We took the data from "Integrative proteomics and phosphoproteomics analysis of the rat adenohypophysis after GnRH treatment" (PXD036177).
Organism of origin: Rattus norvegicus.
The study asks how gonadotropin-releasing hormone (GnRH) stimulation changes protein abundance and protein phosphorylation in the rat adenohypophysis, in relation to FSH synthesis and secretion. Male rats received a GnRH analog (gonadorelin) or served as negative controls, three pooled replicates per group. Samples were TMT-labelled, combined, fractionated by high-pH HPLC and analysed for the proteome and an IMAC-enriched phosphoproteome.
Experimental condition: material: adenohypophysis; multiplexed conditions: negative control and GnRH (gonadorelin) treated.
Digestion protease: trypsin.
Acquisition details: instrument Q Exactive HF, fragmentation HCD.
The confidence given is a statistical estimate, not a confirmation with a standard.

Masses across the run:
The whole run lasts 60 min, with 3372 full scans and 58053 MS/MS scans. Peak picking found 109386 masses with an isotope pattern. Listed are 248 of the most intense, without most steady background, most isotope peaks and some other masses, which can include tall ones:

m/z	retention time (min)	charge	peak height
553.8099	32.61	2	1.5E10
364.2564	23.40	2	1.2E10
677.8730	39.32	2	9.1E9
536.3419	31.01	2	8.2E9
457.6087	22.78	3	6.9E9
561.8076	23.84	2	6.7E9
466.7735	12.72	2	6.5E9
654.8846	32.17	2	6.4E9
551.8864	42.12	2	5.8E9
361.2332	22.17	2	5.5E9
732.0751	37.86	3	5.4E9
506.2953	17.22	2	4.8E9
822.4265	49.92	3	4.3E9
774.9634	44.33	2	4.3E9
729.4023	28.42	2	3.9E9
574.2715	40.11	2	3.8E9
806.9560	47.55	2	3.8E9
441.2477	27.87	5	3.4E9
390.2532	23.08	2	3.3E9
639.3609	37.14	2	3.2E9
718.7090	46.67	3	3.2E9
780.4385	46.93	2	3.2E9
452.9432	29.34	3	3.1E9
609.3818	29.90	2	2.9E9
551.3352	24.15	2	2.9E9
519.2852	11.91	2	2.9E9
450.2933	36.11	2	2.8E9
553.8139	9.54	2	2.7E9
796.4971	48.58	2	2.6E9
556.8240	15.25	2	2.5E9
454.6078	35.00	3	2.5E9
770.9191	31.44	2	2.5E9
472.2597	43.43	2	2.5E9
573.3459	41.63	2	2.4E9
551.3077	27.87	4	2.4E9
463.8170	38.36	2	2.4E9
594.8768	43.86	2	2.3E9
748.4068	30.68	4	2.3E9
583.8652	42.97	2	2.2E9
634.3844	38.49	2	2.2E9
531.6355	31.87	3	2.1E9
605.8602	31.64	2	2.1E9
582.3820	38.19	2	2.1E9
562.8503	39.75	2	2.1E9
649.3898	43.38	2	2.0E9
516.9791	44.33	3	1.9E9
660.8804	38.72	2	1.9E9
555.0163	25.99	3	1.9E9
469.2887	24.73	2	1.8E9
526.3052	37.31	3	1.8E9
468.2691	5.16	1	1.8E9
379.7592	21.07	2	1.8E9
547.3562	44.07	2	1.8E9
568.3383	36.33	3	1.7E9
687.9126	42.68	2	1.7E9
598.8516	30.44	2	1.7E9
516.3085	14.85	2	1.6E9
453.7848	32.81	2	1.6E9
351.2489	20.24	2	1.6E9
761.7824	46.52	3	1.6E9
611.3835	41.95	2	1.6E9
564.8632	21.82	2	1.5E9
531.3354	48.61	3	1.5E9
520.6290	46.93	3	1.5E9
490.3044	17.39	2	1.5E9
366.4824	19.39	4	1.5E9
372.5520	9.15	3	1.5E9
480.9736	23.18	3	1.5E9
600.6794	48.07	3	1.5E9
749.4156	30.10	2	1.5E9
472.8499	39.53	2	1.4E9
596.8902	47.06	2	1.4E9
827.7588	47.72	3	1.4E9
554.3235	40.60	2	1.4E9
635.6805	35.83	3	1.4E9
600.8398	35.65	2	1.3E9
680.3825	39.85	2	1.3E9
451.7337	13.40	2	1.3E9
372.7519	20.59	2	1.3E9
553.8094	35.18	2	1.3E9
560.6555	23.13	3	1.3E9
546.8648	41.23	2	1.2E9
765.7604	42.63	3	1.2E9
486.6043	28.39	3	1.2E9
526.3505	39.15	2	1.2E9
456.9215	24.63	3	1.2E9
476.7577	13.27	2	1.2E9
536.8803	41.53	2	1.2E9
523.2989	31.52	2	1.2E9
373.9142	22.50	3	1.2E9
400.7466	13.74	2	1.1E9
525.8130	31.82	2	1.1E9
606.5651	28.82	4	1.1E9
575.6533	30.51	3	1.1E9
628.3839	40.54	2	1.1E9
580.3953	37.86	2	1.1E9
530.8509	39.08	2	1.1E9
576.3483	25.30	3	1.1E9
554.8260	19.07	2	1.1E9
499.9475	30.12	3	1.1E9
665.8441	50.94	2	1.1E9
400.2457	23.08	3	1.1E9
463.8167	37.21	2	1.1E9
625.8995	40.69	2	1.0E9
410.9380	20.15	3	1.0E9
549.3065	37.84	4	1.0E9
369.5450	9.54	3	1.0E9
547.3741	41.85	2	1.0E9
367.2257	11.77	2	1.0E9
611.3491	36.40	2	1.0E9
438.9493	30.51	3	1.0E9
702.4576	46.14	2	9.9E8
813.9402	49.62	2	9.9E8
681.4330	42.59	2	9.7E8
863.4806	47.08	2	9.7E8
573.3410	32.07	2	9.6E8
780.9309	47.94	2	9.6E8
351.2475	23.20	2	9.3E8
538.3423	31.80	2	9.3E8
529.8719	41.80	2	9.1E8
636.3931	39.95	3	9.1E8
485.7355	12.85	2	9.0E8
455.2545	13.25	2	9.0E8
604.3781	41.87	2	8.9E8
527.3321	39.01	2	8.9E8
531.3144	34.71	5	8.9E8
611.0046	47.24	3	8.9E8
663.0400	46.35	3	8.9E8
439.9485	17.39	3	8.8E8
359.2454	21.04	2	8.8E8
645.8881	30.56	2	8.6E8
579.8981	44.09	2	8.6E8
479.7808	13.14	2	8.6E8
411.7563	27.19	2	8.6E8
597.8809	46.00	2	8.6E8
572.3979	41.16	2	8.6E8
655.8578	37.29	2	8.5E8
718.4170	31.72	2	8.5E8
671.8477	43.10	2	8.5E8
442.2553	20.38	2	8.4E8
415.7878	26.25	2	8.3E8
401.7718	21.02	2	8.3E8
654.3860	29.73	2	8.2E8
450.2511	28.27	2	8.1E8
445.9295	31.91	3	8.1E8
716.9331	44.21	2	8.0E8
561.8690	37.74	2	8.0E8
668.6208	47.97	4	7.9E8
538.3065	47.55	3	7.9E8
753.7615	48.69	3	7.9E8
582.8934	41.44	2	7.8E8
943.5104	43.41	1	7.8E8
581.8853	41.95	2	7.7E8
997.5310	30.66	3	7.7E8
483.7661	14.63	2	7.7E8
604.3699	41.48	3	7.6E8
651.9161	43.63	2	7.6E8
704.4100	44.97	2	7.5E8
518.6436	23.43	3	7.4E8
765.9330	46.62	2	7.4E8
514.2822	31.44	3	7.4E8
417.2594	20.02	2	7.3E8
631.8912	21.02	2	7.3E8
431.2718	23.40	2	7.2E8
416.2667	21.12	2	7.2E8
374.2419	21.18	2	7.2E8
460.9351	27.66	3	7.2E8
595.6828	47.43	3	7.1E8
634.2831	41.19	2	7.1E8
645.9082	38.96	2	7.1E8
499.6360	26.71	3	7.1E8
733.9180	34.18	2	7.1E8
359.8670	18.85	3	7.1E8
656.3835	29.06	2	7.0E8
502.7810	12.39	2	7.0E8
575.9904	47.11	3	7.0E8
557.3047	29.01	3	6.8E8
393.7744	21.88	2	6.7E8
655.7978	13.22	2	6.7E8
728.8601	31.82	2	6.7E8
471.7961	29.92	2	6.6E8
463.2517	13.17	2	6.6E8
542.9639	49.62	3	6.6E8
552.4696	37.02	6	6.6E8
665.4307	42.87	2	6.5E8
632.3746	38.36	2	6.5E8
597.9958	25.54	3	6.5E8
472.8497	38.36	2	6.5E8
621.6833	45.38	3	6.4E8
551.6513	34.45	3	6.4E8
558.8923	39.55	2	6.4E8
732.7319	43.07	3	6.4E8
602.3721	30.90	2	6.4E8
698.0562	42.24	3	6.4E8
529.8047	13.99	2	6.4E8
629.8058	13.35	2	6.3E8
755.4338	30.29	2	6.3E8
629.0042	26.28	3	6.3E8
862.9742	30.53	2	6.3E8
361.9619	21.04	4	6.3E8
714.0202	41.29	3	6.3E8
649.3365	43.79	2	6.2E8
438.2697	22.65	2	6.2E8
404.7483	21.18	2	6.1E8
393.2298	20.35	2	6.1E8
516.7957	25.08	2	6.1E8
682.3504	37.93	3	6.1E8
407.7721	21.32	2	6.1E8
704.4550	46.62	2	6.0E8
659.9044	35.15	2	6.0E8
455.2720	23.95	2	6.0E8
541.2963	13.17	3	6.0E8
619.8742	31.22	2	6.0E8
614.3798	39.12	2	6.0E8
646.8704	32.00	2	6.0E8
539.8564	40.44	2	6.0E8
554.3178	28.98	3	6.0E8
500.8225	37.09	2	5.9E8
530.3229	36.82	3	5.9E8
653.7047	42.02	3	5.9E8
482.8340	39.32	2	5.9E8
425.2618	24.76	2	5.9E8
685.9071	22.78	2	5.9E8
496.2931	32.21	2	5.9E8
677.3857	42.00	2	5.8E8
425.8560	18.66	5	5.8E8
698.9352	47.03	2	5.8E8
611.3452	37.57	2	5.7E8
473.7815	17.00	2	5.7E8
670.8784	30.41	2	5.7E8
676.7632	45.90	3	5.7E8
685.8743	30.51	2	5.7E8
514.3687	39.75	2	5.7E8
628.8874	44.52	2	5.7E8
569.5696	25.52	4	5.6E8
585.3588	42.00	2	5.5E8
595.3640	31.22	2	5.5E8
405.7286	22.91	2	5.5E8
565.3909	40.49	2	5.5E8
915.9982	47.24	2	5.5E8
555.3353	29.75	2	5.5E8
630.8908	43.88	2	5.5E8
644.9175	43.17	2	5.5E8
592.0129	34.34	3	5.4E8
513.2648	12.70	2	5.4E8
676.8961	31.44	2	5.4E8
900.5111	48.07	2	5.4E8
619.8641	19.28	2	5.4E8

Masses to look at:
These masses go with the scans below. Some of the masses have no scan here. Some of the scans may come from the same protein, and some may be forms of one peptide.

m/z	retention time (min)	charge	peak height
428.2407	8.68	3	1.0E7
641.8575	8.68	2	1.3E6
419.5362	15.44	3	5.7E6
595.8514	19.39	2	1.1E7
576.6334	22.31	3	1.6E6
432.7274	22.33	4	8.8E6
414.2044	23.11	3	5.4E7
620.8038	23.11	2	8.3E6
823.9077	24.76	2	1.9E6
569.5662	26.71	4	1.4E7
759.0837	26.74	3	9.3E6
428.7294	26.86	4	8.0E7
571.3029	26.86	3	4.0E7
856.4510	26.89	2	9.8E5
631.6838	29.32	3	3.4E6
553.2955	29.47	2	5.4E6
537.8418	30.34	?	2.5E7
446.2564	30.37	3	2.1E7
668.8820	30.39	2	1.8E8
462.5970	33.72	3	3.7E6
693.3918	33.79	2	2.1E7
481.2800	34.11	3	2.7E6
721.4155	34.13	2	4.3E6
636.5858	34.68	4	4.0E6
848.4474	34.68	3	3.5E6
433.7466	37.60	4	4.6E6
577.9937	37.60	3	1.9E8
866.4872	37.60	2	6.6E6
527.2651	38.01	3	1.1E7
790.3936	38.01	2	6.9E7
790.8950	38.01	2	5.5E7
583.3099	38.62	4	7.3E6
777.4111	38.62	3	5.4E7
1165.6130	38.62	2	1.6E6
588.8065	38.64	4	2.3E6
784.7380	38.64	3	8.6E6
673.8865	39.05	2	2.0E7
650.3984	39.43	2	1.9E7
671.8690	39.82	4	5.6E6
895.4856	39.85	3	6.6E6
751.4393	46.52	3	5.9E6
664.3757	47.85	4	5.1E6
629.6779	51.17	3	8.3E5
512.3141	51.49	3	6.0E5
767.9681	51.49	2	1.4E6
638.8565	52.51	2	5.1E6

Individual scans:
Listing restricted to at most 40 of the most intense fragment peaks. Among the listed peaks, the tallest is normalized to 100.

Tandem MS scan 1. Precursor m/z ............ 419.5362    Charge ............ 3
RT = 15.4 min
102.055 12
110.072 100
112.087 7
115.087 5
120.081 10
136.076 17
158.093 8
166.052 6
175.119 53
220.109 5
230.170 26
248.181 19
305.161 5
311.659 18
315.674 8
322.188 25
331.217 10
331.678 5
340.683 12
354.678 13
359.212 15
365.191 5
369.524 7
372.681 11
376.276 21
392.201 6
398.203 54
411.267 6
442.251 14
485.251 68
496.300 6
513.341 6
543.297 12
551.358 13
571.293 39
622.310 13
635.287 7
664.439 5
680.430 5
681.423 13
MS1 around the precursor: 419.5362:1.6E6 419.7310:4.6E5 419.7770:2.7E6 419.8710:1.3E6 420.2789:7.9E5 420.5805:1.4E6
Annotated peaks:
E immonium: 102.055
H immonium: 110.072
R-NH3 immonium: 112.087
F immonium: 120.081
Y immonium: 136.076
y_1-NH3: 158.093
y_1: 175.119
tag ion: 230.170
y_2-NH3: 305.161
y_4(2+): 311.659
y_2: 322.188
a_1: 331.217
b_1: 359.212
parent-CH4SO(3+): 398.203
b_2-CH4SO: 442.251
y_3: 485.251
b_3-CH4SO: 571.293
y_4: 622.310
b_3: 635.287
Leading candidate: [+229.1629]-EM[+15.9949]EHYFR (very strong)
From: Phosphoacetylglucosamine mutase (Pgm3, A6I1U8)

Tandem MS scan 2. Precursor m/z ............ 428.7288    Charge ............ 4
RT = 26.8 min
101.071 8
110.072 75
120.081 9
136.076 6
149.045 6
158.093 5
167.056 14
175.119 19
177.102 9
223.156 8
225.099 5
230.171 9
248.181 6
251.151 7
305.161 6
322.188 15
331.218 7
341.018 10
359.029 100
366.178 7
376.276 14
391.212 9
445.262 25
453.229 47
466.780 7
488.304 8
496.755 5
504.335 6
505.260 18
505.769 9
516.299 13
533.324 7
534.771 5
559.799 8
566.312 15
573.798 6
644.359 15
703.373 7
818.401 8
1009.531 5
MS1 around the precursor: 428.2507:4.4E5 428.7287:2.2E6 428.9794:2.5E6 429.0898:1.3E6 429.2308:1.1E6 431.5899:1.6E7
Annotated peaks:
Q immonium: 101.071
H immonium: 110.072
F immonium: 120.081
y_1-NH3: 158.093
y_1: 175.119
int. HL-CO: 223.156
tag ion: 230.171
int. HL: 251.151
y_2-NH3: 305.161
y_2: 322.188
b_1: 331.218
int. HLD: 366.178
b_5(2+): 391.212
b_2: 445.262
y_3: 453.229
a_3: 488.304
b_7-NH3(2+): 496.755
b_3: 516.299
y_8(2+): 534.771
y_4: 566.312
b_8(2+): 573.798
b_4: 644.359
y_5: 703.373
y_6: 818.401
b_7: 1009.531
Leading candidate: [+229.1629]-TNAQHLDHIMFR (very strong)
From: Phosphoacetylglucosamine mutase (Pgm3, A6I1U8)

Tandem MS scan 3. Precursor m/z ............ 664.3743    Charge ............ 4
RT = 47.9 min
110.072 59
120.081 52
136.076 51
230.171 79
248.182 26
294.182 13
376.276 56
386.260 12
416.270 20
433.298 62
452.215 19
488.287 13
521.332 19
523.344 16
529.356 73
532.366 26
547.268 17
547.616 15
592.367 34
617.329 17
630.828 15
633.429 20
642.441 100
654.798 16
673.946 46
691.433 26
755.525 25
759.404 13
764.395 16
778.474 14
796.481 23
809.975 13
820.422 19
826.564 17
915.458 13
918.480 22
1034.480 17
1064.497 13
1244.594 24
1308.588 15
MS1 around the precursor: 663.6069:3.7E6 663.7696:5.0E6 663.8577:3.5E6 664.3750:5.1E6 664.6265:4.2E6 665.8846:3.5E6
Annotated peaks:
F immonium: 120.081
Y immonium: 136.076
tag ion: 230.171
b_2: 416.270
y_4: 488.287
int. YK[+229.1629]: 521.332
b_3: 529.356
int. AYK[+229.1629]: 592.367
y_5: 617.329
b_4: 642.441
y_11(2+): 654.798
b_8(2+): 673.946
b_5: 755.525
y_6: 764.395
b_6: 826.564
y_9: 1064.497
y_11-CH4SO: 1244.594
y_11: 1308.588
Leading candidate: [+229.1629]-SVLLLAYK[+229.1629]PM[+15.9949]EGNFEEIAR (very strong)
From: DNA damage-binding protein 1 (Ddb1, Q9ESW0)

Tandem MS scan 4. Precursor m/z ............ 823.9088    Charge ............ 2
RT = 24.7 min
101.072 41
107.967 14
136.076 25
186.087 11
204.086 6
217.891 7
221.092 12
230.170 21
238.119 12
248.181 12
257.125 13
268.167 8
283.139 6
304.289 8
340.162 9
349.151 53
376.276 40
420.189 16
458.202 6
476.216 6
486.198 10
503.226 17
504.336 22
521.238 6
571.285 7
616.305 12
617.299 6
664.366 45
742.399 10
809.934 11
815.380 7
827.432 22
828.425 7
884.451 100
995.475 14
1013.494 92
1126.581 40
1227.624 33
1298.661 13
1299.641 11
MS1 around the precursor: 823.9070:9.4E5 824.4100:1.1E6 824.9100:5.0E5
Annotated peaks:
Q immonium: 101.072
Y immonium: 136.076
int. GQ: 186.087
b_2: 221.092
tag ion: 230.170
int. GQA: 257.125
b_3: 349.151
y_1: 376.276
b_4: 420.189
b_5-H2O: 503.226
y_2: 504.336
b_5: 521.238
b_6-H2O: 616.305
b_6-NH3: 617.299
y_3: 664.366
y_4: 827.432
y_5: 884.451
y_6-H2O: 995.475
y_6: 1013.494
y_7: 1126.581
y_8: 1227.624
y_9: 1298.661
Leading candidate: YGQATIEGYC[+57.0215]QK[+229.1629] (very strong)
From: Phosphoacetylglucosamine mutase (Pgm3, A6I1U8)

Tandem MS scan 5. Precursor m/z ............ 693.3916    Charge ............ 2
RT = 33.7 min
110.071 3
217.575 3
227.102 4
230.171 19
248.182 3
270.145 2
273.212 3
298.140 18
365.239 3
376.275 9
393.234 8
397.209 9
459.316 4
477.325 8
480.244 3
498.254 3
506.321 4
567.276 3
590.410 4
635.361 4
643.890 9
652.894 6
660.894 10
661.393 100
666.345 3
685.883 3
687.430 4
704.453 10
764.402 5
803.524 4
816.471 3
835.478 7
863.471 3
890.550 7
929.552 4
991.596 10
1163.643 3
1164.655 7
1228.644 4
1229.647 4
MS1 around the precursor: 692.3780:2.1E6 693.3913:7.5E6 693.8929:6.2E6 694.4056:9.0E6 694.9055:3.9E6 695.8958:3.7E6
Annotated peaks:
tag ion: 230.171
a_1: 365.239
y_1: 376.275
b_1: 393.234
y_2-CH4SO: 459.316
b_2: 506.321
b_3: 635.361
parent-CH4SO(2+): 661.393
b_4: 764.402
y_5-CH4SO: 816.471
a_5: 835.478
b_5: 863.471
y_6-CH4SO: 929.552
Leading candidate: [+229.1629]-YLEEVM[+15.9949]K[+229.1629] (strong)
From: Phosphoacetylglucosamine mutase (Pgm3, A6I1U8)

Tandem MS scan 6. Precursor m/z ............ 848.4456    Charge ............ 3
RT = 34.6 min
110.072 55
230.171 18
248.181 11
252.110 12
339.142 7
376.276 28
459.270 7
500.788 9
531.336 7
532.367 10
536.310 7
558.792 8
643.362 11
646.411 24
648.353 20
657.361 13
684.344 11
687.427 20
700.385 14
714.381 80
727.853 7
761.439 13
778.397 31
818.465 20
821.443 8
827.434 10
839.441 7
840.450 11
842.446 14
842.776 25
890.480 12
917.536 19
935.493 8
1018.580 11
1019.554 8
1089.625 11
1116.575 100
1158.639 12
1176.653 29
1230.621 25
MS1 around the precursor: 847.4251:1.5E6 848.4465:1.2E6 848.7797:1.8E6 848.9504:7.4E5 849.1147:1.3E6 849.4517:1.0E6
Annotated peaks:
H immonium: 110.072
tag ion: 230.171
int. HN: 252.110
int. SHN: 339.142
y_1: 376.276
b_3: 531.336
y_3: 532.367
y_8(2+): 558.792
y_4: 646.411
b_11-H2O(2+): 648.353
b_11(2+): 657.361
y_10(2+): 684.344
b_5: 687.427
b_12(2+): 714.381
y_11(2+): 727.853
y_5: 761.439
b_6: 818.465
b_14(2+): 827.434
parent-H2O(3+): 842.446
parent-NH3(3+): 842.776
y_6: 890.480
b_7: 917.536
b_8: 1018.580
b_9: 1089.625
y_8: 1116.575
b_10-H2O: 1158.639
b_10: 1176.653
y_9: 1230.621
Leading candidate: [+229.1629]-STIGVMVTASHNPEEDNGVK[+229.1629] (very strong)
From: Phosphoacetylglucosamine mutase (Pgm3, A6I1U8)

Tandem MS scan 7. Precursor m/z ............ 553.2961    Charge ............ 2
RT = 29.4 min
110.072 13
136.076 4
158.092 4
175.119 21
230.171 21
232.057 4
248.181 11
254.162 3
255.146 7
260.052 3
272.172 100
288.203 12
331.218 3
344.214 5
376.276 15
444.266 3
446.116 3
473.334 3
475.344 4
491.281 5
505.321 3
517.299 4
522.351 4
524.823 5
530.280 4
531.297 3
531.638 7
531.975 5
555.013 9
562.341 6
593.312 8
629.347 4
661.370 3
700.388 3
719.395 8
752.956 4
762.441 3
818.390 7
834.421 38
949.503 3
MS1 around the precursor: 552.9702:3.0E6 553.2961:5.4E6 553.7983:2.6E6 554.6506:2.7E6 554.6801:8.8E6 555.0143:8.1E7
Annotated peaks:
y_1-NH3: 158.092
y_1: 175.119
tag ion: 230.171
y_2-H2O: 254.162
y_2-NH3: 255.146
y_2: 272.172
b_1: 344.214
b_2: 491.281
b_4: 719.395
b_5: 834.421
Leading candidate: [+229.1629]-NFLDDPR (moderate)
From: Coiled-coil domain containing 9 (Ccdc9, M0RA86), if the peptide is right

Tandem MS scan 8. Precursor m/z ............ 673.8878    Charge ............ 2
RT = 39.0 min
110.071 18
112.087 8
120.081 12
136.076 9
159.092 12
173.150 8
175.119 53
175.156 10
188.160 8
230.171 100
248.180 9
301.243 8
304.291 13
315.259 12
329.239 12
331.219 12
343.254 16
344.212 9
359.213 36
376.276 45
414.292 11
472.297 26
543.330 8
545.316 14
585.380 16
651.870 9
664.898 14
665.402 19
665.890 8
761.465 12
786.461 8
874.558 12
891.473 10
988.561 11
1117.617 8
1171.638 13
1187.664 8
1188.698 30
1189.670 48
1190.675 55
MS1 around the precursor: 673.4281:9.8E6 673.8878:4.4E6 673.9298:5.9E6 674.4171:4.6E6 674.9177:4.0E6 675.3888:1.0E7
Annotated peaks:
R-NH3 immonium: 112.087
F immonium: 120.081
y_1: 175.119
tag ion: 230.171
a_1: 331.219
b_1: 359.213
b_2: 472.297
b_3: 543.330
b_6: 891.473
y_9: 988.561
Leading candidate: [+229.1629]-EIANFSPIAR (moderate)
From: Mitogen-activated protein kinase 13 (Mapk13, Q9WTY9), if the peptide is right

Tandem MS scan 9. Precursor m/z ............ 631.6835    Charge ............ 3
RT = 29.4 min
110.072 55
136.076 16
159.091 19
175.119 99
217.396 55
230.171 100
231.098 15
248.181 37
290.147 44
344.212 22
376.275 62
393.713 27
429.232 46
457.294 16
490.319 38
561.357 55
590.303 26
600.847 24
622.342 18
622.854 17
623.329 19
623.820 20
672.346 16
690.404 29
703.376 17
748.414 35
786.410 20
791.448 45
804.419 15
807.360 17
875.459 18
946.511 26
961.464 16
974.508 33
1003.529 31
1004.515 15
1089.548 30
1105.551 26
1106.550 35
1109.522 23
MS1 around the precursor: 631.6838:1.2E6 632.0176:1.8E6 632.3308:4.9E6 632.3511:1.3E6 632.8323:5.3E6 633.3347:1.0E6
Annotated peaks:
tag ion: 230.171
y_1: 376.275
y_2: 490.319
y_3: 561.357
b_4: 590.303
y_4: 690.404
b_5: 703.376
b_6-H2O: 786.410
y_5: 791.448
b_6: 804.419
b_7: 875.459
b_8: 946.511
b_9: 1003.529
Leading candidate: [+229.1629]-STGDITAAGVTEANK[+229.1629] (very strong)
From: Tight junction protein 2 (Tjp2, A0ABK0LFN1)

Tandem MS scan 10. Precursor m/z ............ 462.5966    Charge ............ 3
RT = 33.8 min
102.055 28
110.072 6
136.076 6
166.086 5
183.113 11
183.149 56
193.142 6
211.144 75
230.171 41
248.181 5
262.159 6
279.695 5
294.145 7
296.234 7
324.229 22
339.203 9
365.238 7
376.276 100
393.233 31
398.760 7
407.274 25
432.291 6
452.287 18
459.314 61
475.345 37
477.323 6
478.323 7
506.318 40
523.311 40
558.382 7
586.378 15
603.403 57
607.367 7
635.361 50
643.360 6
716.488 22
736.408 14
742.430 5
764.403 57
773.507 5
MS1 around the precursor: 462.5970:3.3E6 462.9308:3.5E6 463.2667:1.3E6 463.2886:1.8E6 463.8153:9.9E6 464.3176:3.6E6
Same neutral mass as scan 5, at another charge and at about the same time. The peaks in common include scan 5's b_1, b_2, b_3, b_4 and y_1.
Annotated peaks:
E immonium: 102.055
Y immonium: 136.076
tag ion: 230.171
y_2(2+): 262.159
a_1: 365.238
y_1: 376.276
b_1: 393.233
y_2-CH4SO: 459.314
a_2: 478.323
b_2: 506.318
y_2: 523.311
y_3-CH4SO: 558.382
a_3: 607.367
b_3: 635.361
a_4: 736.408
b_4: 764.403
Leading candidate: [+229.1629]-YLEEVM[+15.9949]K[+229.1629] (very strong)
From: Phosphoacetylglucosamine mutase (Pgm3, A6I1U8)

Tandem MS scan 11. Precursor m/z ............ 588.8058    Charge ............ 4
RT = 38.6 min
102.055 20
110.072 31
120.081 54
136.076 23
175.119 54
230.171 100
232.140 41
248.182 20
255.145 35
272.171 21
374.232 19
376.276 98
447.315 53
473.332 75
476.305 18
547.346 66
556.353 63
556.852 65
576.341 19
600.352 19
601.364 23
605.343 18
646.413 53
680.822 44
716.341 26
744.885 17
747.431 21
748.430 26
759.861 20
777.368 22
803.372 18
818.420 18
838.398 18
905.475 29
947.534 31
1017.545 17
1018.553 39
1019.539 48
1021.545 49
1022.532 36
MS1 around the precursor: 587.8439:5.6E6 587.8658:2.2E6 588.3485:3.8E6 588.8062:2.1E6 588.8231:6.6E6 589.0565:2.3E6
Annotated peaks:
E immonium: 102.055
F immonium: 120.081
tag ion: 230.171
y_1: 376.276
y_2: 447.315
b_3: 547.346
b_4: 646.413
y_11(2+): 680.822
y_12(2+): 716.341
y_13(2+): 759.861
y_14(2+): 803.372
Leading candidate: [+229.1629]-FGIVTSSAGTGTTEDTEAK[+229.1629] + a sodium ion in place of a proton (+21.982 Da) (site open) (weak)
From: SAP domain-containing ribonucleoprotein (Sarnp, Q498U4), if the peptide is right

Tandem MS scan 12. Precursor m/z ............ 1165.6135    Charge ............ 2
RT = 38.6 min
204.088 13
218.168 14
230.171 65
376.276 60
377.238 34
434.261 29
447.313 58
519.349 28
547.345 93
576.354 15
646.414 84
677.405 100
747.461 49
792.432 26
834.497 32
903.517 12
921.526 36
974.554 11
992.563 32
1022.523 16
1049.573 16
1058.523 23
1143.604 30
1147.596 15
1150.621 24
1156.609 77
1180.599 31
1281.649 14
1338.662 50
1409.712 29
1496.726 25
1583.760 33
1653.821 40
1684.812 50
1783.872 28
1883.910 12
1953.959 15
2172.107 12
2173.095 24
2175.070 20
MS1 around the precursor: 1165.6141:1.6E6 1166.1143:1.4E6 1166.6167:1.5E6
Annotated peaks:
tag ion: 230.171
y_1: 376.276
b_1: 377.238
b_2: 434.261
y_2: 447.313
a_3: 519.349
b_3: 547.345
y_3: 576.354
b_4: 646.414
y_4: 677.405
b_5: 747.461
y_5: 792.432
b_6: 834.497
b_7-H2O: 903.517
b_7: 921.526
b_8-H2O: 974.554
b_8: 992.563
y_7: 1022.523
parent-H2O(2+): 1156.609
y_9: 1180.599
y_10: 1281.649
y_11: 1338.662
y_13: 1496.726
y_14: 1583.760
b_15: 1653.821
y_15: 1684.812
y_16: 1783.872
b_17: 1883.910
Leading candidate: [+229.1629]-FGIVTSSAGTGTTEDTEAK[+229.1629] (very strong)
From: SAP domain-containing ribonucleoprotein (Sarnp, Q498U4)

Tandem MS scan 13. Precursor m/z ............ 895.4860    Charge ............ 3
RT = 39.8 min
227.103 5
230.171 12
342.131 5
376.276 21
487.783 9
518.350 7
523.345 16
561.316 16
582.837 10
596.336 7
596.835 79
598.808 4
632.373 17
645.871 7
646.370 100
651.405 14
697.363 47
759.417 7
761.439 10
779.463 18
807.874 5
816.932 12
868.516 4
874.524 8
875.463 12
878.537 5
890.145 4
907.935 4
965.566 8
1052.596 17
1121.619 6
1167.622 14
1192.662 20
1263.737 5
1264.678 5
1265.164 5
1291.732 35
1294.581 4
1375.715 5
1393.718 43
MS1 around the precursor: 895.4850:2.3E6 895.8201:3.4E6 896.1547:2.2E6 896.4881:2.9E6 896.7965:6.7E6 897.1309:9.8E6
Annotated peaks:
int. PE: 227.103
tag ion: 230.171
int. PEN[+0.9840]: 342.131
y_1: 376.276
b_4(2+): 487.783
y_2: 523.345
b_5(2+): 561.316
b_6(2+): 596.835
b_7(2+): 646.370
y_3: 651.405
y_10(2+): 697.363
b_9(2+): 759.417
y_4: 779.463
b_10(2+): 816.932
y_5: 878.537
y_6: 965.566
y_7: 1052.596
b_5: 1121.619
y_8: 1167.622
b_6: 1192.662
a_7: 1263.737
b_7: 1291.732
y_10-H2O: 1375.715
y_10: 1393.718
Leading candidate: [+229.1629]-EK[+229.1629]EEFAVPEN[+0.9840]SSVQQFK[+229.1629] (very strong)
From: Ubiquilin 1, isoform CRA_b (Ubqln1, A6KAL1)

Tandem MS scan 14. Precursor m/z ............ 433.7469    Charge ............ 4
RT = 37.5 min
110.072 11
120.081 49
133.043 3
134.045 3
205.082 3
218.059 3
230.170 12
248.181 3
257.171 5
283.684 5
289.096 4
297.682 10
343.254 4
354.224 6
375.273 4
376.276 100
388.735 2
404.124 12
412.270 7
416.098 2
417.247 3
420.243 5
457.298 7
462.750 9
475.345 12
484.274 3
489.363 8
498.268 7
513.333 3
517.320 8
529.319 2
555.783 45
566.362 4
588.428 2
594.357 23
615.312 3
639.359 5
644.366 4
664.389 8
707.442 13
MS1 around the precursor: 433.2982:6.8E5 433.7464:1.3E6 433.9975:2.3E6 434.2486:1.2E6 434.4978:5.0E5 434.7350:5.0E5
Annotated peaks:
H immonium: 110.072
F immonium: 120.081
C(cam) immonium: 133.043
int. C[+57.0215]G: 218.059
tag ion: 230.170
int. C[+57.0215]GA: 289.096
b_3(2+): 297.682
b_1: 343.254
b_4(2+): 354.224
y_1: 376.276
int. C[+57.0215]GAD: 404.124
b_2: 457.298
b_6(2+): 462.750
y_2: 475.345
b_7(2+): 498.268
b_8(2+): 555.783
a_3: 566.362
b_3: 594.357
b_4: 707.442
Leading candidate: [+229.1629]-LNHLC[+57.0215]GADFVK[+229.1629] (very strong)
From: Phosphoacetylglucosamine mutase (Pgm3, A6I1U8)

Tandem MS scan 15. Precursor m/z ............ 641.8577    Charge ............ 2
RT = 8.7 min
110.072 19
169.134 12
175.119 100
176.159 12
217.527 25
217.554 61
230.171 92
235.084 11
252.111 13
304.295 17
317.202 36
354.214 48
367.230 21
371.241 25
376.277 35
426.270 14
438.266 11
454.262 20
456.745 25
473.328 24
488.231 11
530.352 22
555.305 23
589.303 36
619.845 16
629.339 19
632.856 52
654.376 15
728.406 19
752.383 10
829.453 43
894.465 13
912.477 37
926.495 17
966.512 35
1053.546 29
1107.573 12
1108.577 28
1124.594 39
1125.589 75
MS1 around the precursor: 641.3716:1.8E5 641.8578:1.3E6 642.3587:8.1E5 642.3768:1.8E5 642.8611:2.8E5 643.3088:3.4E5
Annotated peaks:
H immonium: 110.072
y_1: 175.119
tag ion: 230.171
b_1: 317.202
y_3-NH3: 354.214
y_3: 371.241
a_2: 426.270
b_2: 454.262
b_7(2+): 456.745
b_3: 555.305
y_6: 629.339
parent-H2O(2+): 632.856
b_4: 654.376
y_7: 728.406
y_8: 829.453
b_7-H2O: 894.465
b_7: 912.477
y_9: 966.512
Leading candidate: [+229.1629]-SHTVGSNPVR (very strong)
From: Guanine nucleotide-binding protein G(s) subunit alpha isoforms XLas (Gnas, Q63803)

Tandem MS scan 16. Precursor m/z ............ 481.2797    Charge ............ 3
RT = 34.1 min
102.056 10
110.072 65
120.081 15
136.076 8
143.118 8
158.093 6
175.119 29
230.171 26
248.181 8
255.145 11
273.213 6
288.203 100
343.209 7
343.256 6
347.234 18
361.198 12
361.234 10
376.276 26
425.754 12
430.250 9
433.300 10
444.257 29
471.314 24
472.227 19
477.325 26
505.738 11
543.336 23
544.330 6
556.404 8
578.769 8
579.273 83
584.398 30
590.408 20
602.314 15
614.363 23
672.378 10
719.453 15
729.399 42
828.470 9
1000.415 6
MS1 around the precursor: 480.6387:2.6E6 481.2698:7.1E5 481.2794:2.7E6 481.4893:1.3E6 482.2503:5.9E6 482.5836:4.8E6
Annotated peaks:
E immonium: 102.056
y_1-NH3: 158.093
y_1: 175.119
tag ion: 230.171
y_2-NH3: 255.145
a_1: 273.213
y_3: 343.209
b_2: 430.250
y_4: 444.257
b_3: 543.336
y_6: 614.363
b_4: 672.378
b_5: 729.399
b_6: 828.470
Leading candidate: [+229.1629]-AELEGVAVTAPR (very strong)
From: Coiled-coil domain containing 9 (Ccdc9, M0RA86)

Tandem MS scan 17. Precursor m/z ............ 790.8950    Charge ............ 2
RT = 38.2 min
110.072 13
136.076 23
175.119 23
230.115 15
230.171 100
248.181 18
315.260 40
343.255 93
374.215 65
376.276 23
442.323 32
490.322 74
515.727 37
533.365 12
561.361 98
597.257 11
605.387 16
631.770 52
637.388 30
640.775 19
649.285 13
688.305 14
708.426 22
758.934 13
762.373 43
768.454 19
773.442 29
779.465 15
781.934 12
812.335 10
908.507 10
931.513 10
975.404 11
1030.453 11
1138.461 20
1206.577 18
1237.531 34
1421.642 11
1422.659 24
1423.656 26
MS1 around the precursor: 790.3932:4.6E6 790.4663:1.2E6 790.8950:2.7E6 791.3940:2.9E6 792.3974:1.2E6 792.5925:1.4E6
Annotated peaks:
Y immonium: 136.076
y_1: 175.119
tag ion: 230.171
a_1: 315.260
b_1: 343.255
y_4: 374.215
b_2: 442.323
b_3: 605.387
b_4: 768.454
y_7: 812.335
b_5: 931.513
y_8: 975.404
y_9: 1138.461
b_7: 1206.577
y_10: 1237.531
Leading candidate: [+229.1629]-IVYYYC[+57.0215]DAAGR with an M+1 precursor (very strong)
From: Phosphoacetylglucosamine mutase (Pgm3, A6I1U8)

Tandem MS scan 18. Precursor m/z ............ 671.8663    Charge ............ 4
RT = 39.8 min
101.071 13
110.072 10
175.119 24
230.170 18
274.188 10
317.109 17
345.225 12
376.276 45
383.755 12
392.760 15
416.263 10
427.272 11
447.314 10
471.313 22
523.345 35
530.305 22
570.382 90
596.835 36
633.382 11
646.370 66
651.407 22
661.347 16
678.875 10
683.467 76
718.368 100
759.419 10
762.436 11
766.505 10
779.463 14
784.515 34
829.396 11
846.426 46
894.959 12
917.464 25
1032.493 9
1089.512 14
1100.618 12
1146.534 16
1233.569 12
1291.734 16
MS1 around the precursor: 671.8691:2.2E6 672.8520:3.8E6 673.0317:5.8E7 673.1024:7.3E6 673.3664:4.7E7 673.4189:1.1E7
Same neutral mass as scan 13, in a different charge state and at about the same time. Shared peaks include that scan's b_6(2+), b_7, b_7(2+), b_9(2+), y_1, y_2, y_3 and y_4.
Annotated peaks:
Q immonium: 101.071
tag ion: 230.170
y_1: 376.276
y_2: 523.345
b_6(2+): 596.835
b_7(2+): 646.370
y_3: 651.407
b_9(2+): 759.419
y_4-NH3: 762.436
y_4: 779.463
b_12-H2O(2+): 894.959
b_7: 1291.734
Leading candidate: [+229.1629]-EK[+229.1629]EEFAVPEN[+0.9840]SSVQQFK[+229.1629] (moderate)
From: Ubiquilin 1, isoform CRA_b (Ubqln1, A6KAL1), if the peptide is right

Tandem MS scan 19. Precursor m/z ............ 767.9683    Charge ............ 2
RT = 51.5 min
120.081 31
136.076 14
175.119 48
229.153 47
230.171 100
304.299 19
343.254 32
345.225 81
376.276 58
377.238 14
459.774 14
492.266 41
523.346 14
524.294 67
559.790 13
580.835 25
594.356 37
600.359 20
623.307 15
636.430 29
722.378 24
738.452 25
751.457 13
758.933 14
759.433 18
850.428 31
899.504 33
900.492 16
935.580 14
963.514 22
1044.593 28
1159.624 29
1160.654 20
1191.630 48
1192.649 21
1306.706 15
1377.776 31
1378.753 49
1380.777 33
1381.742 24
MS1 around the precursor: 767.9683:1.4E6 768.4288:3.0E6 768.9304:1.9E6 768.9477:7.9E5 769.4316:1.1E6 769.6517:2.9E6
Annotated peaks:
F immonium: 120.081
tag ion: 230.171
b_1: 343.254
y_1: 376.276
y_6-NH3(2+): 459.774
y_2: 523.346
b_3: 600.359
y_3: 636.430
y_4: 751.457
b_6: 899.504
y_6: 935.580
Leading candidate: [+229.1629]-LQEALN[+0.9840]LFK[+229.1629] (very strong)
From: Guanine nucleotide-binding protein G(s) subunit alpha isoforms XLas (Gnas, Q63803)

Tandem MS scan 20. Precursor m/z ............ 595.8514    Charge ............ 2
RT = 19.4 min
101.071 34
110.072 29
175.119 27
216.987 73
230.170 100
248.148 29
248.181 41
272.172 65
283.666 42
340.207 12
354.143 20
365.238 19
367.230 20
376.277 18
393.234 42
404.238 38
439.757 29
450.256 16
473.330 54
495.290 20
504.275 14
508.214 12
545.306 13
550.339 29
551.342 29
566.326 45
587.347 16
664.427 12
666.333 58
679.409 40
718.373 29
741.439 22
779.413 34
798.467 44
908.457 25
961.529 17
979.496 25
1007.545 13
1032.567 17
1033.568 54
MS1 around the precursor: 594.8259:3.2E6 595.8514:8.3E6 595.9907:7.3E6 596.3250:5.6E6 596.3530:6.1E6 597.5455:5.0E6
Annotated peaks:
tag ion: 230.170
a_1: 365.238
y_1: 376.277
b_1: 393.234
b_2: 450.256
y_2: 473.330
b_5: 718.373
y_6: 798.467
Leading candidate: [+229.1629]-YGPGNPK[+229.1629] (strong)
From: Cadherin-related neuronal receptor 9 (Pcdha9, Q767I3)
Another precursor seems to contribute: [+229.1629]-HQALQAEIAGHEPR/3 at m/z 595.99, with y_1 175.119, y_2 272.172, b_2 495.290, b_3 566.326, y_6 666.333, b_4 679.409, y_7 779.413, y_8 908.457, y_9 979.496, b_7 1007.545

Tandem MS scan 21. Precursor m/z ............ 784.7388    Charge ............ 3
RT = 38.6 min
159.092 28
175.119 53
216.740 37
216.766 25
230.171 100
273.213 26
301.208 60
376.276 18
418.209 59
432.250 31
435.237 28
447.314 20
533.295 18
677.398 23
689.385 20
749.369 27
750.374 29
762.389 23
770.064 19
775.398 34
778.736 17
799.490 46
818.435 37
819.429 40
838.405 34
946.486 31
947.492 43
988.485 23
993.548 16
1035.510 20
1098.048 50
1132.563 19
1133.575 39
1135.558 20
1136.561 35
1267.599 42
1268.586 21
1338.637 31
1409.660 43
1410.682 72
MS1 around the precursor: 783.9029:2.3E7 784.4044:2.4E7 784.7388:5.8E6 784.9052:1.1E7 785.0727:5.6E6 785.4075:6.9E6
Annotated peaks:
tag ion: 230.171
y_1: 376.276
y_2: 447.314
y_4: 677.398
y_5-NH3: 775.398
parent-H2O(3+): 778.736
y_18(2+): 988.485
Leading candidate: [+229.1629]-FGIVTSSAGTGTTEDTEAK[+229.1629] plus a sodium ion in place of a proton (+21.982 Da), site not determined (weak)
From: SAP domain-containing ribonucleoprotein (Sarnp, Q498U4), if the peptide is right

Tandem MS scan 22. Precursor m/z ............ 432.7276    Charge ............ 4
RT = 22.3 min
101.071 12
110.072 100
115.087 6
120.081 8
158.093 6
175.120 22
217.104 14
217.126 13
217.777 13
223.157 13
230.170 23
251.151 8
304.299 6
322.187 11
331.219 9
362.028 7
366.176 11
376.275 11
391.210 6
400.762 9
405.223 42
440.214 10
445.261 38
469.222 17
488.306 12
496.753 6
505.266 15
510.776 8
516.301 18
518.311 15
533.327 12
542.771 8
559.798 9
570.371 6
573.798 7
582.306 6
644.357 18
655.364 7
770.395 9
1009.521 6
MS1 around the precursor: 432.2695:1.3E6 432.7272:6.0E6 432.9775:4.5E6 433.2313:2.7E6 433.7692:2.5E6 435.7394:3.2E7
Compared with scan 2, this peptide measures about 16.00 Da heavier. Shared peaks include scan 2's b_2, b_3, b_4, b_5(2+), b_7, b_8(2+), y_1 and y_2. Shifted by that mass, divided by the ion's charge: scan 2's y_3 to 469.222, y_4 to 582.306, y_8(2+) to 542.771.
Annotated peaks:
Q immonium: 101.071
H immonium: 110.072
F immonium: 120.081
y_1-NH3: 158.093
y_1: 175.120
int. HL-CO: 223.157
tag ion: 230.170
int. HL: 251.151
y_2: 322.187
b_1: 331.219
int. HLD: 366.176
b_5(2+): 391.210
y_3-CH4SO: 405.223
b_2: 445.261
y_3: 469.222
a_3: 488.306
b_7-NH3(2+): 496.753
b_7(2+): 505.266
y_8-CH4SO(2+): 510.776
b_3: 516.301
y_4-CH4SO: 518.311
y_8(2+): 542.771
b_8(2+): 573.798
y_4: 582.306
b_4: 644.357
y_5-CH4SO: 655.364
y_6-CH4SO: 770.395
b_7: 1009.521
Leading candidate: [+229.1629]-TNAQHLDHIM[+15.9949]FR (very strong)
From: Phosphoacetylglucosamine mutase (Pgm3, A6I1U8)

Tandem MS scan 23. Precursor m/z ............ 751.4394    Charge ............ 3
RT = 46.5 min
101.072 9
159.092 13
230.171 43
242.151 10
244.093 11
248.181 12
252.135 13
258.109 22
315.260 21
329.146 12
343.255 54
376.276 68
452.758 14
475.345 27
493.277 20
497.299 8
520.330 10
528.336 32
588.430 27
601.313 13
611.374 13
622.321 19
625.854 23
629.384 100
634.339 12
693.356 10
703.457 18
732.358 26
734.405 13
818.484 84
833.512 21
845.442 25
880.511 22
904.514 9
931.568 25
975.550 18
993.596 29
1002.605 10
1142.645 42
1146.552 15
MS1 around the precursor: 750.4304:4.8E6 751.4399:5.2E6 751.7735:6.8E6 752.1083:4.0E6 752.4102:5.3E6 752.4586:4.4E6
Annotated peaks:
Q immonium: 101.072
tag ion: 230.171
int. LQ: 242.151
int. PPG: 252.135
int. QE: 258.109
int. QEA: 329.146
y_1: 376.276
y_2: 475.345
int. PPGLQ: 493.277
b_3: 528.336
y_3: 588.430
b_4-H2O: 611.374
int. PPGLQE: 622.321
b_4: 629.384
y_4: 703.457
y_5: 818.484
b_7: 880.511
y_6: 931.568
b_8: 993.596
y_7: 1002.605
Leading candidate: [+229.1629]-QAVTPPGLQEAIN[+0.9840]DLVK[+229.1629] (very strong)
From: Phosphoacetylglucosamine mutase (Pgm3, A6I1U8)

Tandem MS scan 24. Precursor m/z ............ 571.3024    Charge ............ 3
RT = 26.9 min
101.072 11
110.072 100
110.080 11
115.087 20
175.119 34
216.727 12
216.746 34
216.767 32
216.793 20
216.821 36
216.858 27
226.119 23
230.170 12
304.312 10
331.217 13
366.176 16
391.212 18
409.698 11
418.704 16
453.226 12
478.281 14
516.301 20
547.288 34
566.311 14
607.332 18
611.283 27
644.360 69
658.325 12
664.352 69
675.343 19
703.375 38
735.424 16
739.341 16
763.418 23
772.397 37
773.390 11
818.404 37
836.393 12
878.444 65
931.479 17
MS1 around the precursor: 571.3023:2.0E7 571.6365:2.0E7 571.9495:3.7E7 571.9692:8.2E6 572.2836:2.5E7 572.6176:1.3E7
Same neutral mass as scan 2, in a different charge state and at about the same time. The peaks in common include scan 2's b_3, b_4, b_5(2+), y_1, y_3, y_4, y_5 and y_6.
Annotated peaks:
Q immonium: 101.072
H immonium: 110.072
y_1: 175.119
tag ion: 230.170
b_1: 331.217
int. HLD: 366.176
b_5(2+): 391.212
y_6(2+): 409.698
y_3: 453.226
b_3: 516.301
y_4: 566.311
b_4: 644.360
y_5: 703.375
b_5-H2O: 763.418
y_6: 818.404
y_7: 931.479
Leading candidate: [+229.1629]-TNAQHLDHIMFR (very strong)
From: Phosphoacetylglucosamine mutase (Pgm3, A6I1U8)
Another precursor seems to contribute: [+229.1629]-TFEGVDPQTTSM[+15.9949]R/3 at m/z 571.95, with b_3 607.332, y_5 611.283, b_4 664.352, y_6 739.341, y_7 836.393, b_6 878.444

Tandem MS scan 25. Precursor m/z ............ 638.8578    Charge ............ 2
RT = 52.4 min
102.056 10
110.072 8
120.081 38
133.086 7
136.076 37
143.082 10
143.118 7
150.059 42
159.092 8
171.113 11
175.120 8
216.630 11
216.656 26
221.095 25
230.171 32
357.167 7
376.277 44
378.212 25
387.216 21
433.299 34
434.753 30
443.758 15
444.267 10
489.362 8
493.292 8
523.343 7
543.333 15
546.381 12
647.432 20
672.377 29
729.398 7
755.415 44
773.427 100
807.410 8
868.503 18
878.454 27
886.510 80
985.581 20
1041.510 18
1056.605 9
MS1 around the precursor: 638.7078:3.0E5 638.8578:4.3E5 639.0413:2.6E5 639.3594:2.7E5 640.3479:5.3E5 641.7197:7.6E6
Annotated peaks:
E immonium: 102.056
int. AA: 143.082
int. VA-CO: 143.118
y_1: 150.059
int. VA: 171.113
y_2: 221.095
tag ion: 230.171
b_3: 543.333
b_4: 672.377
b_5-H2O: 755.415
b_5: 773.427
b_6-H2O: 868.503
b_6: 886.510
b_7: 985.581
b_8: 1056.605
Leading candidate: [+229.1629]-EAIETIVAAM (very strong)
From: Guanine nucleotide-binding protein G(s) subunit alpha isoforms XLas (Gnas, Q63803)

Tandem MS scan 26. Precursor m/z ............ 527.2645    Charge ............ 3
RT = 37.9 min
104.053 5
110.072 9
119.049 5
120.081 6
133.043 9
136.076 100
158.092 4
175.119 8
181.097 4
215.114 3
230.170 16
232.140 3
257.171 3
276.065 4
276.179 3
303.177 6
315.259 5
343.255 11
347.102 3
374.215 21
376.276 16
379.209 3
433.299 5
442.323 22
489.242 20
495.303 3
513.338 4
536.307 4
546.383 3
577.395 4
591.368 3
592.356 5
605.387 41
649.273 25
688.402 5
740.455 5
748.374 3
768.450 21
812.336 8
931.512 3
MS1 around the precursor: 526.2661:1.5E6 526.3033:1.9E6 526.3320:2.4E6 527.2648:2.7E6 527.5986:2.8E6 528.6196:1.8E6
Annotated peaks:
C(cam) immonium: 133.043
Y immonium: 136.076
y_1-NH3: 158.092
y_1: 175.119
y_2-NH3: 215.114
tag ion: 230.170
y_2: 232.140
int. C[+57.0215]D: 276.065
y_3: 303.177
a_1: 315.259
b_1: 343.255
int. C[+57.0215]DA: 347.102
y_4: 374.215
b_2: 442.323
y_5: 489.242
a_3: 577.395
b_3: 605.387
y_6: 649.273
a_4: 740.455
b_4: 768.450
y_7: 812.336
b_5: 931.512
Leading candidate: [+229.1629]-IVYYYC[+57.0215]DAAGR (very strong)
From: Phosphoacetylglucosamine mutase (Pgm3, A6I1U8)

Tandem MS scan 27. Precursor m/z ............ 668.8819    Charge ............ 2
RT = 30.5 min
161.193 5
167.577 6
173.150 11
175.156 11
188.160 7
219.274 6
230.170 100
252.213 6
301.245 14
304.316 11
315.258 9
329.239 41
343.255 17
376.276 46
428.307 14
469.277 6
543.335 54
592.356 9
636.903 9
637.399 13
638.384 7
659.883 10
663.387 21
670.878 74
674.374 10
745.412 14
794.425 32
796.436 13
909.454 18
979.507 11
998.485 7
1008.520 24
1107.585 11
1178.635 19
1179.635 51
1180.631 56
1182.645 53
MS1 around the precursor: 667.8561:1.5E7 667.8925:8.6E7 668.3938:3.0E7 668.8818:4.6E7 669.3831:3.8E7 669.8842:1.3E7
Annotated peaks:
tag ion: 230.170
a_1: 301.245
b_1: 329.239
y_1: 376.276
b_2: 428.307
b_3: 543.335
y_3: 592.356
parent-H2O(2+): 659.883
y_4: 663.387
b_4: 674.374
b_5: 745.412
y_5: 794.425
y_6: 909.454
y_7: 1008.520
Leading candidate: [+229.1629]-VVDMASEK[+229.1629] (very strong)
From: SAP domain-containing ribonucleoprotein (Sarnp, Q498U4)

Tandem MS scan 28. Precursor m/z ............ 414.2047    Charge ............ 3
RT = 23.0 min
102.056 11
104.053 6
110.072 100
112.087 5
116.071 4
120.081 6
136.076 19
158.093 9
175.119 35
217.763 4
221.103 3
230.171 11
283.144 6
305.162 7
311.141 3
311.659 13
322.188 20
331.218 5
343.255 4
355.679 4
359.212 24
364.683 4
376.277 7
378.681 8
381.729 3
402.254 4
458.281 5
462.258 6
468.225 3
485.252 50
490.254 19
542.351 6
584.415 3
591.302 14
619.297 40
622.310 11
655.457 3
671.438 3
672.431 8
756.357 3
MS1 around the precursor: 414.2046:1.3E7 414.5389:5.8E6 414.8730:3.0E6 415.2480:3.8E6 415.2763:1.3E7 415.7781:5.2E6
Relative to scan 1, this peptide measures about 15.99 Da lighter. Shared peaks include that scan's b_1, y_1, y_2, y_3, y_4 and y_4(2+). Shifted by that mass: scan 1's b_3 to 619.297.
Annotated peaks:
E immonium: 102.056
M immonium: 104.053
H immonium: 110.072
R-NH3 immonium: 112.087
F immonium: 120.081
Y immonium: 136.076
y_1-NH3: 158.093
y_1: 175.119
tag ion: 230.171
int. YF-CO: 283.144
y_2-NH3: 305.162
int. YF: 311.141
y_4(2+): 311.659
y_2: 322.188
a_1: 331.218
b_1: 359.212
b_4(2+): 378.681
a_2: 462.258
y_3-NH3: 468.225
y_3: 485.252
b_2: 490.254
a_3: 591.302
b_3: 619.297
y_4: 622.310
b_4: 756.357
Leading candidate: [+229.1629]-EMEHYFR (very strong)
From: Phosphoacetylglucosamine mutase (Pgm3, A6I1U8)

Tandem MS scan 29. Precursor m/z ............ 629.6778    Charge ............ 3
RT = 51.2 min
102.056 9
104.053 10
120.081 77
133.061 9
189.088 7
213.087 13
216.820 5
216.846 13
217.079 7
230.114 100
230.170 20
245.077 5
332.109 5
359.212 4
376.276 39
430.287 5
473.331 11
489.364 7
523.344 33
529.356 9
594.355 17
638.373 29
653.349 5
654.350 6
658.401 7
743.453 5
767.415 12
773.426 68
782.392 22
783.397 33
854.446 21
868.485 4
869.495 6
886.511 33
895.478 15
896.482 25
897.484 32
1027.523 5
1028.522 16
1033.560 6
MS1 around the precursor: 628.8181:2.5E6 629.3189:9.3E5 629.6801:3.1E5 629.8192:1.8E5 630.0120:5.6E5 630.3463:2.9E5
Annotated peaks:
E immonium: 102.056
F immonium: 120.081
tag ion: 230.170
int. ED: 245.077
int. SED: 332.109
y_1: 376.276
b_2: 430.287
y_2: 523.344
b_3: 529.356
y_3: 638.373
b_4: 658.401
y_4: 767.415
b_5: 773.426
y_5: 854.446
b_6: 886.511
Leading candidate: [+229.1629]-VTVEDLFSEDFK[+229.1629] (very strong)
From: A-type potassium channel modulatory protein DPP6 (Dpp6, P46101)

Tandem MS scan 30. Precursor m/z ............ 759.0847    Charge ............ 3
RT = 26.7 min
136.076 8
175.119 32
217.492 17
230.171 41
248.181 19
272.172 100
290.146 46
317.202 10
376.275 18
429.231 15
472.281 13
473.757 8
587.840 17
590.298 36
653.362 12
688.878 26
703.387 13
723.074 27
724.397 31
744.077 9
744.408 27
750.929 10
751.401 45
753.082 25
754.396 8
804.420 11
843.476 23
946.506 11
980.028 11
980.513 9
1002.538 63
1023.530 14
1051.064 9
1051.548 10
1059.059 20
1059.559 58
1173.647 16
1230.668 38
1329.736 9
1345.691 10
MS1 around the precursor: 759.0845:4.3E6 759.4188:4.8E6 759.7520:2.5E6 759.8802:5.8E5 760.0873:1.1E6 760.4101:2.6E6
Against scan 9, the neutral mass is about 382.20 Da heavier. Shared peaks include that scan's b_4, b_5 and b_8. Moved by the same mass: scan 9's y_5 to 1173.647 (y_8 here).
Annotated peaks:
y_1: 175.119
tag ion: 230.171
y_2: 272.172
b_1: 317.202
y_6(2+): 472.281
b_4: 590.298
b_5: 703.387
parent-H2O(3+): 753.082
y_14(2+): 843.476
b_8: 946.506
y_17(2+): 980.028
b_16(2+): 1002.538
b_17(2+): 1051.064
y_8: 1173.647
y_10: 1329.736
Leading candidate: [+229.1629]-STGDITAAGVTEANK[+229.1629]EPR (very strong)
From: Tight junction protein 2 (Tjp2, A0ABK0LFN1)

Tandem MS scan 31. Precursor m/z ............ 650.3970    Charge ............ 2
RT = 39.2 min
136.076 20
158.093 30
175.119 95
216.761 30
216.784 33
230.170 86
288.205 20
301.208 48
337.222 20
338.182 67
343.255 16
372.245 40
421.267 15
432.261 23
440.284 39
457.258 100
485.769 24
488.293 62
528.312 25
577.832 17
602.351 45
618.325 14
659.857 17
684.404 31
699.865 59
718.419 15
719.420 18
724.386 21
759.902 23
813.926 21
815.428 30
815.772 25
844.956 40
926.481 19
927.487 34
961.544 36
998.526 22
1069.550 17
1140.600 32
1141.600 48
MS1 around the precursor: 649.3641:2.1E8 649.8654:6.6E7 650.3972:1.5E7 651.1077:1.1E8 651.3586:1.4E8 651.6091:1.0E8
Annotated peaks:
y_1-NH3: 158.093
y_1: 175.119
tag ion: 230.170
y_2: 288.205
b_1: 343.255
Leading candidate: [+229.1629]-LLTAAPSELR (strong)
From: Friend virus susceptibility 1 (Fv1, F1LMA5)

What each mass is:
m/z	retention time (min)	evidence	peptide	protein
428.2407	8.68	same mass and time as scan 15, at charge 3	[+229.1629]-SHTVGSNPVR	Gnas
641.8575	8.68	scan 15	[+229.1629]-SHTVGSNPVR	Gnas
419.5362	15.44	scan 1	[+229.1629]-EM[+15.9949]EHYFR	Pgm3
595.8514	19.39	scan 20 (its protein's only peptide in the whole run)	[+229.1629]-YGPGNPK[+229.1629]	Pcdha9 (rests on one peptide)
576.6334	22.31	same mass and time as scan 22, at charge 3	[+229.1629]-TNAQHLDHIM[+15.9949]FR	Pgm3
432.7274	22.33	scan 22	[+229.1629]-TNAQHLDHIM[+15.9949]FR	Pgm3
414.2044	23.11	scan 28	[+229.1629]-EMEHYFR	Pgm3
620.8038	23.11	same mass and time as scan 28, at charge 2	[+229.1629]-EMEHYFR	Pgm3
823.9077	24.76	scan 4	YGQATIEGYC[+57.0215]QK[+229.1629]	Pgm3
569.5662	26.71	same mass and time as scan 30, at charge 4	[+229.1629]-STGDITAAGVTEANK[+229.1629]EPR	Tjp2
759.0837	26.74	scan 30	[+229.1629]-STGDITAAGVTEANK[+229.1629]EPR	Tjp2
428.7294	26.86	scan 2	[+229.1629]-TNAQHLDHIMFR	Pgm3
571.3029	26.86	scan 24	[+229.1629]-TNAQHLDHIMFR	Pgm3
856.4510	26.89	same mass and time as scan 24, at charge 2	[+229.1629]-TNAQHLDHIMFR	Pgm3
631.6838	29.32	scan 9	[+229.1629]-STGDITAAGVTEANK[+229.1629]	Tjp2
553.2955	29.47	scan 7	[+229.1629]-NFLDDPR (uncertain)	Ccdc9, if the peptide is right
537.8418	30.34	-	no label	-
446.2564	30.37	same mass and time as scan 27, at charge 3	[+229.1629]-VVDMASEK[+229.1629]	Sarnp
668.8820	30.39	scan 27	[+229.1629]-VVDMASEK[+229.1629]	Sarnp
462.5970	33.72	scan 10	[+229.1629]-YLEEVM[+15.9949]K[+229.1629]	Pgm3
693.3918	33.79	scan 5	[+229.1629]-YLEEVM[+15.9949]K[+229.1629]	Pgm3
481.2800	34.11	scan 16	[+229.1629]-AELEGVAVTAPR	Ccdc9
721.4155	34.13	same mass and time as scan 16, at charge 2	[+229.1629]-AELEGVAVTAPR	Ccdc9
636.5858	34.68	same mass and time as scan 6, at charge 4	[+229.1629]-STIGVMVTASHNPEEDNGVK[+229.1629]	Pgm3
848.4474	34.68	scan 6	[+229.1629]-STIGVMVTASHNPEEDNGVK[+229.1629]	Pgm3
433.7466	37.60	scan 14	[+229.1629]-LNHLC[+57.0215]GADFVK[+229.1629]	Pgm3
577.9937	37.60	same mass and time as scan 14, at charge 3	[+229.1629]-LNHLC[+57.0215]GADFVK[+229.1629]	Pgm3
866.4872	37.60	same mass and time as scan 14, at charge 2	[+229.1629]-LNHLC[+57.0215]GADFVK[+229.1629]	Pgm3
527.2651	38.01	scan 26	[+229.1629]-IVYYYC[+57.0215]DAAGR	Pgm3
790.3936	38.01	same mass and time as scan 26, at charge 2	[+229.1629]-IVYYYC[+57.0215]DAAGR	Pgm3
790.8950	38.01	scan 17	[+229.1629]-IVYYYC[+57.0215]DAAGR with an M+1 precursor	Pgm3
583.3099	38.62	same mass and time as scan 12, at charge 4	[+229.1629]-FGIVTSSAGTGTTEDTEAK[+229.1629]	Sarnp
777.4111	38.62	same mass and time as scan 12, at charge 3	[+229.1629]-FGIVTSSAGTGTTEDTEAK[+229.1629]	Sarnp
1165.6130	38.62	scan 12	[+229.1629]-FGIVTSSAGTGTTEDTEAK[+229.1629]	Sarnp
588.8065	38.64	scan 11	[+229.1629]-FGIVTSSAGTGTTEDTEAK[+229.1629] plus a sodium ion in place of a proton (+21.982 Da), site not determined (only a guess)	Sarnp, if the peptide is right
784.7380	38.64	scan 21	[+229.1629]-FGIVTSSAGTGTTEDTEAK[+229.1629], carrying a sodium ion in place of a proton (+21.982 Da) at an undetermined site (only a guess)	Sarnp, if the peptide is right
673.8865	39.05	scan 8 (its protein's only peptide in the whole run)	[+229.1629]-EIANFSPIAR (uncertain)	Mapk13, if the peptide is right (rests on one peptide)
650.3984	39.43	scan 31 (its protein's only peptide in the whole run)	[+229.1629]-LLTAAPSELR	Fv1 (rests on one peptide)
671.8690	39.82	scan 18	[+229.1629]-EK[+229.1629]EEFAVPEN[+0.9840]SSVQQFK[+229.1629] (uncertain)	Ubqln1, if the peptide is right
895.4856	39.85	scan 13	[+229.1629]-EK[+229.1629]EEFAVPEN[+0.9840]SSVQQFK[+229.1629]	Ubqln1
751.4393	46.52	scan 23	[+229.1629]-QAVTPPGLQEAIN[+0.9840]DLVK[+229.1629]	Pgm3
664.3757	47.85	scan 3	[+229.1629]-SVLLLAYK[+229.1629]PM[+15.9949]EGNFEEIAR	Ddb1
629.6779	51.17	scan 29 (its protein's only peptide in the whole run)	[+229.1629]-VTVEDLFSEDFK[+229.1629]	Dpp6 (rests on one peptide)
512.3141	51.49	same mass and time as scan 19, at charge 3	[+229.1629]-LQEALN[+0.9840]LFK[+229.1629]	Gnas
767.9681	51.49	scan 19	[+229.1629]-LQEALN[+0.9840]LFK[+229.1629]	Gnas
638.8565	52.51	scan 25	[+229.1629]-EAIETIVAAM	Gnas

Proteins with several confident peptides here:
- Scans 1, 2, 4, 5, 6, 10, 14, 17, 22, 23, 24, 26 and 28: 8 peptides of Phosphoacetylglucosamine mutase (Pgm3, A6I1U8). These scans cover residues 30-41, 55-74, 175-186, 223-229, 245-255, 282-292, 337-343 and 470-486 of its 552 residues.
- Scans 9 and 30: 2 peptides of Tight junction protein 2 (Tjp2, A0ABK0LFN1). These scans cover residues 509-526 of its 1234 residues.
- Scans 12 and 27: 2 peptides of SAP domain-containing ribonucleoprotein (Sarnp, Q498U4). These scans cover residues 81-88 and 181-199 of its 210 residues. Scans 11 and 21 may belong here too.
- Scans 15, 19 and 25: 3 peptides of Guanine nucleotide-binding protein G(s) subunit alpha isoforms XLas (Gnas, Q63803). These scans cover residues 708-717, 851-860 and 1016-1024 of its 1144 residues.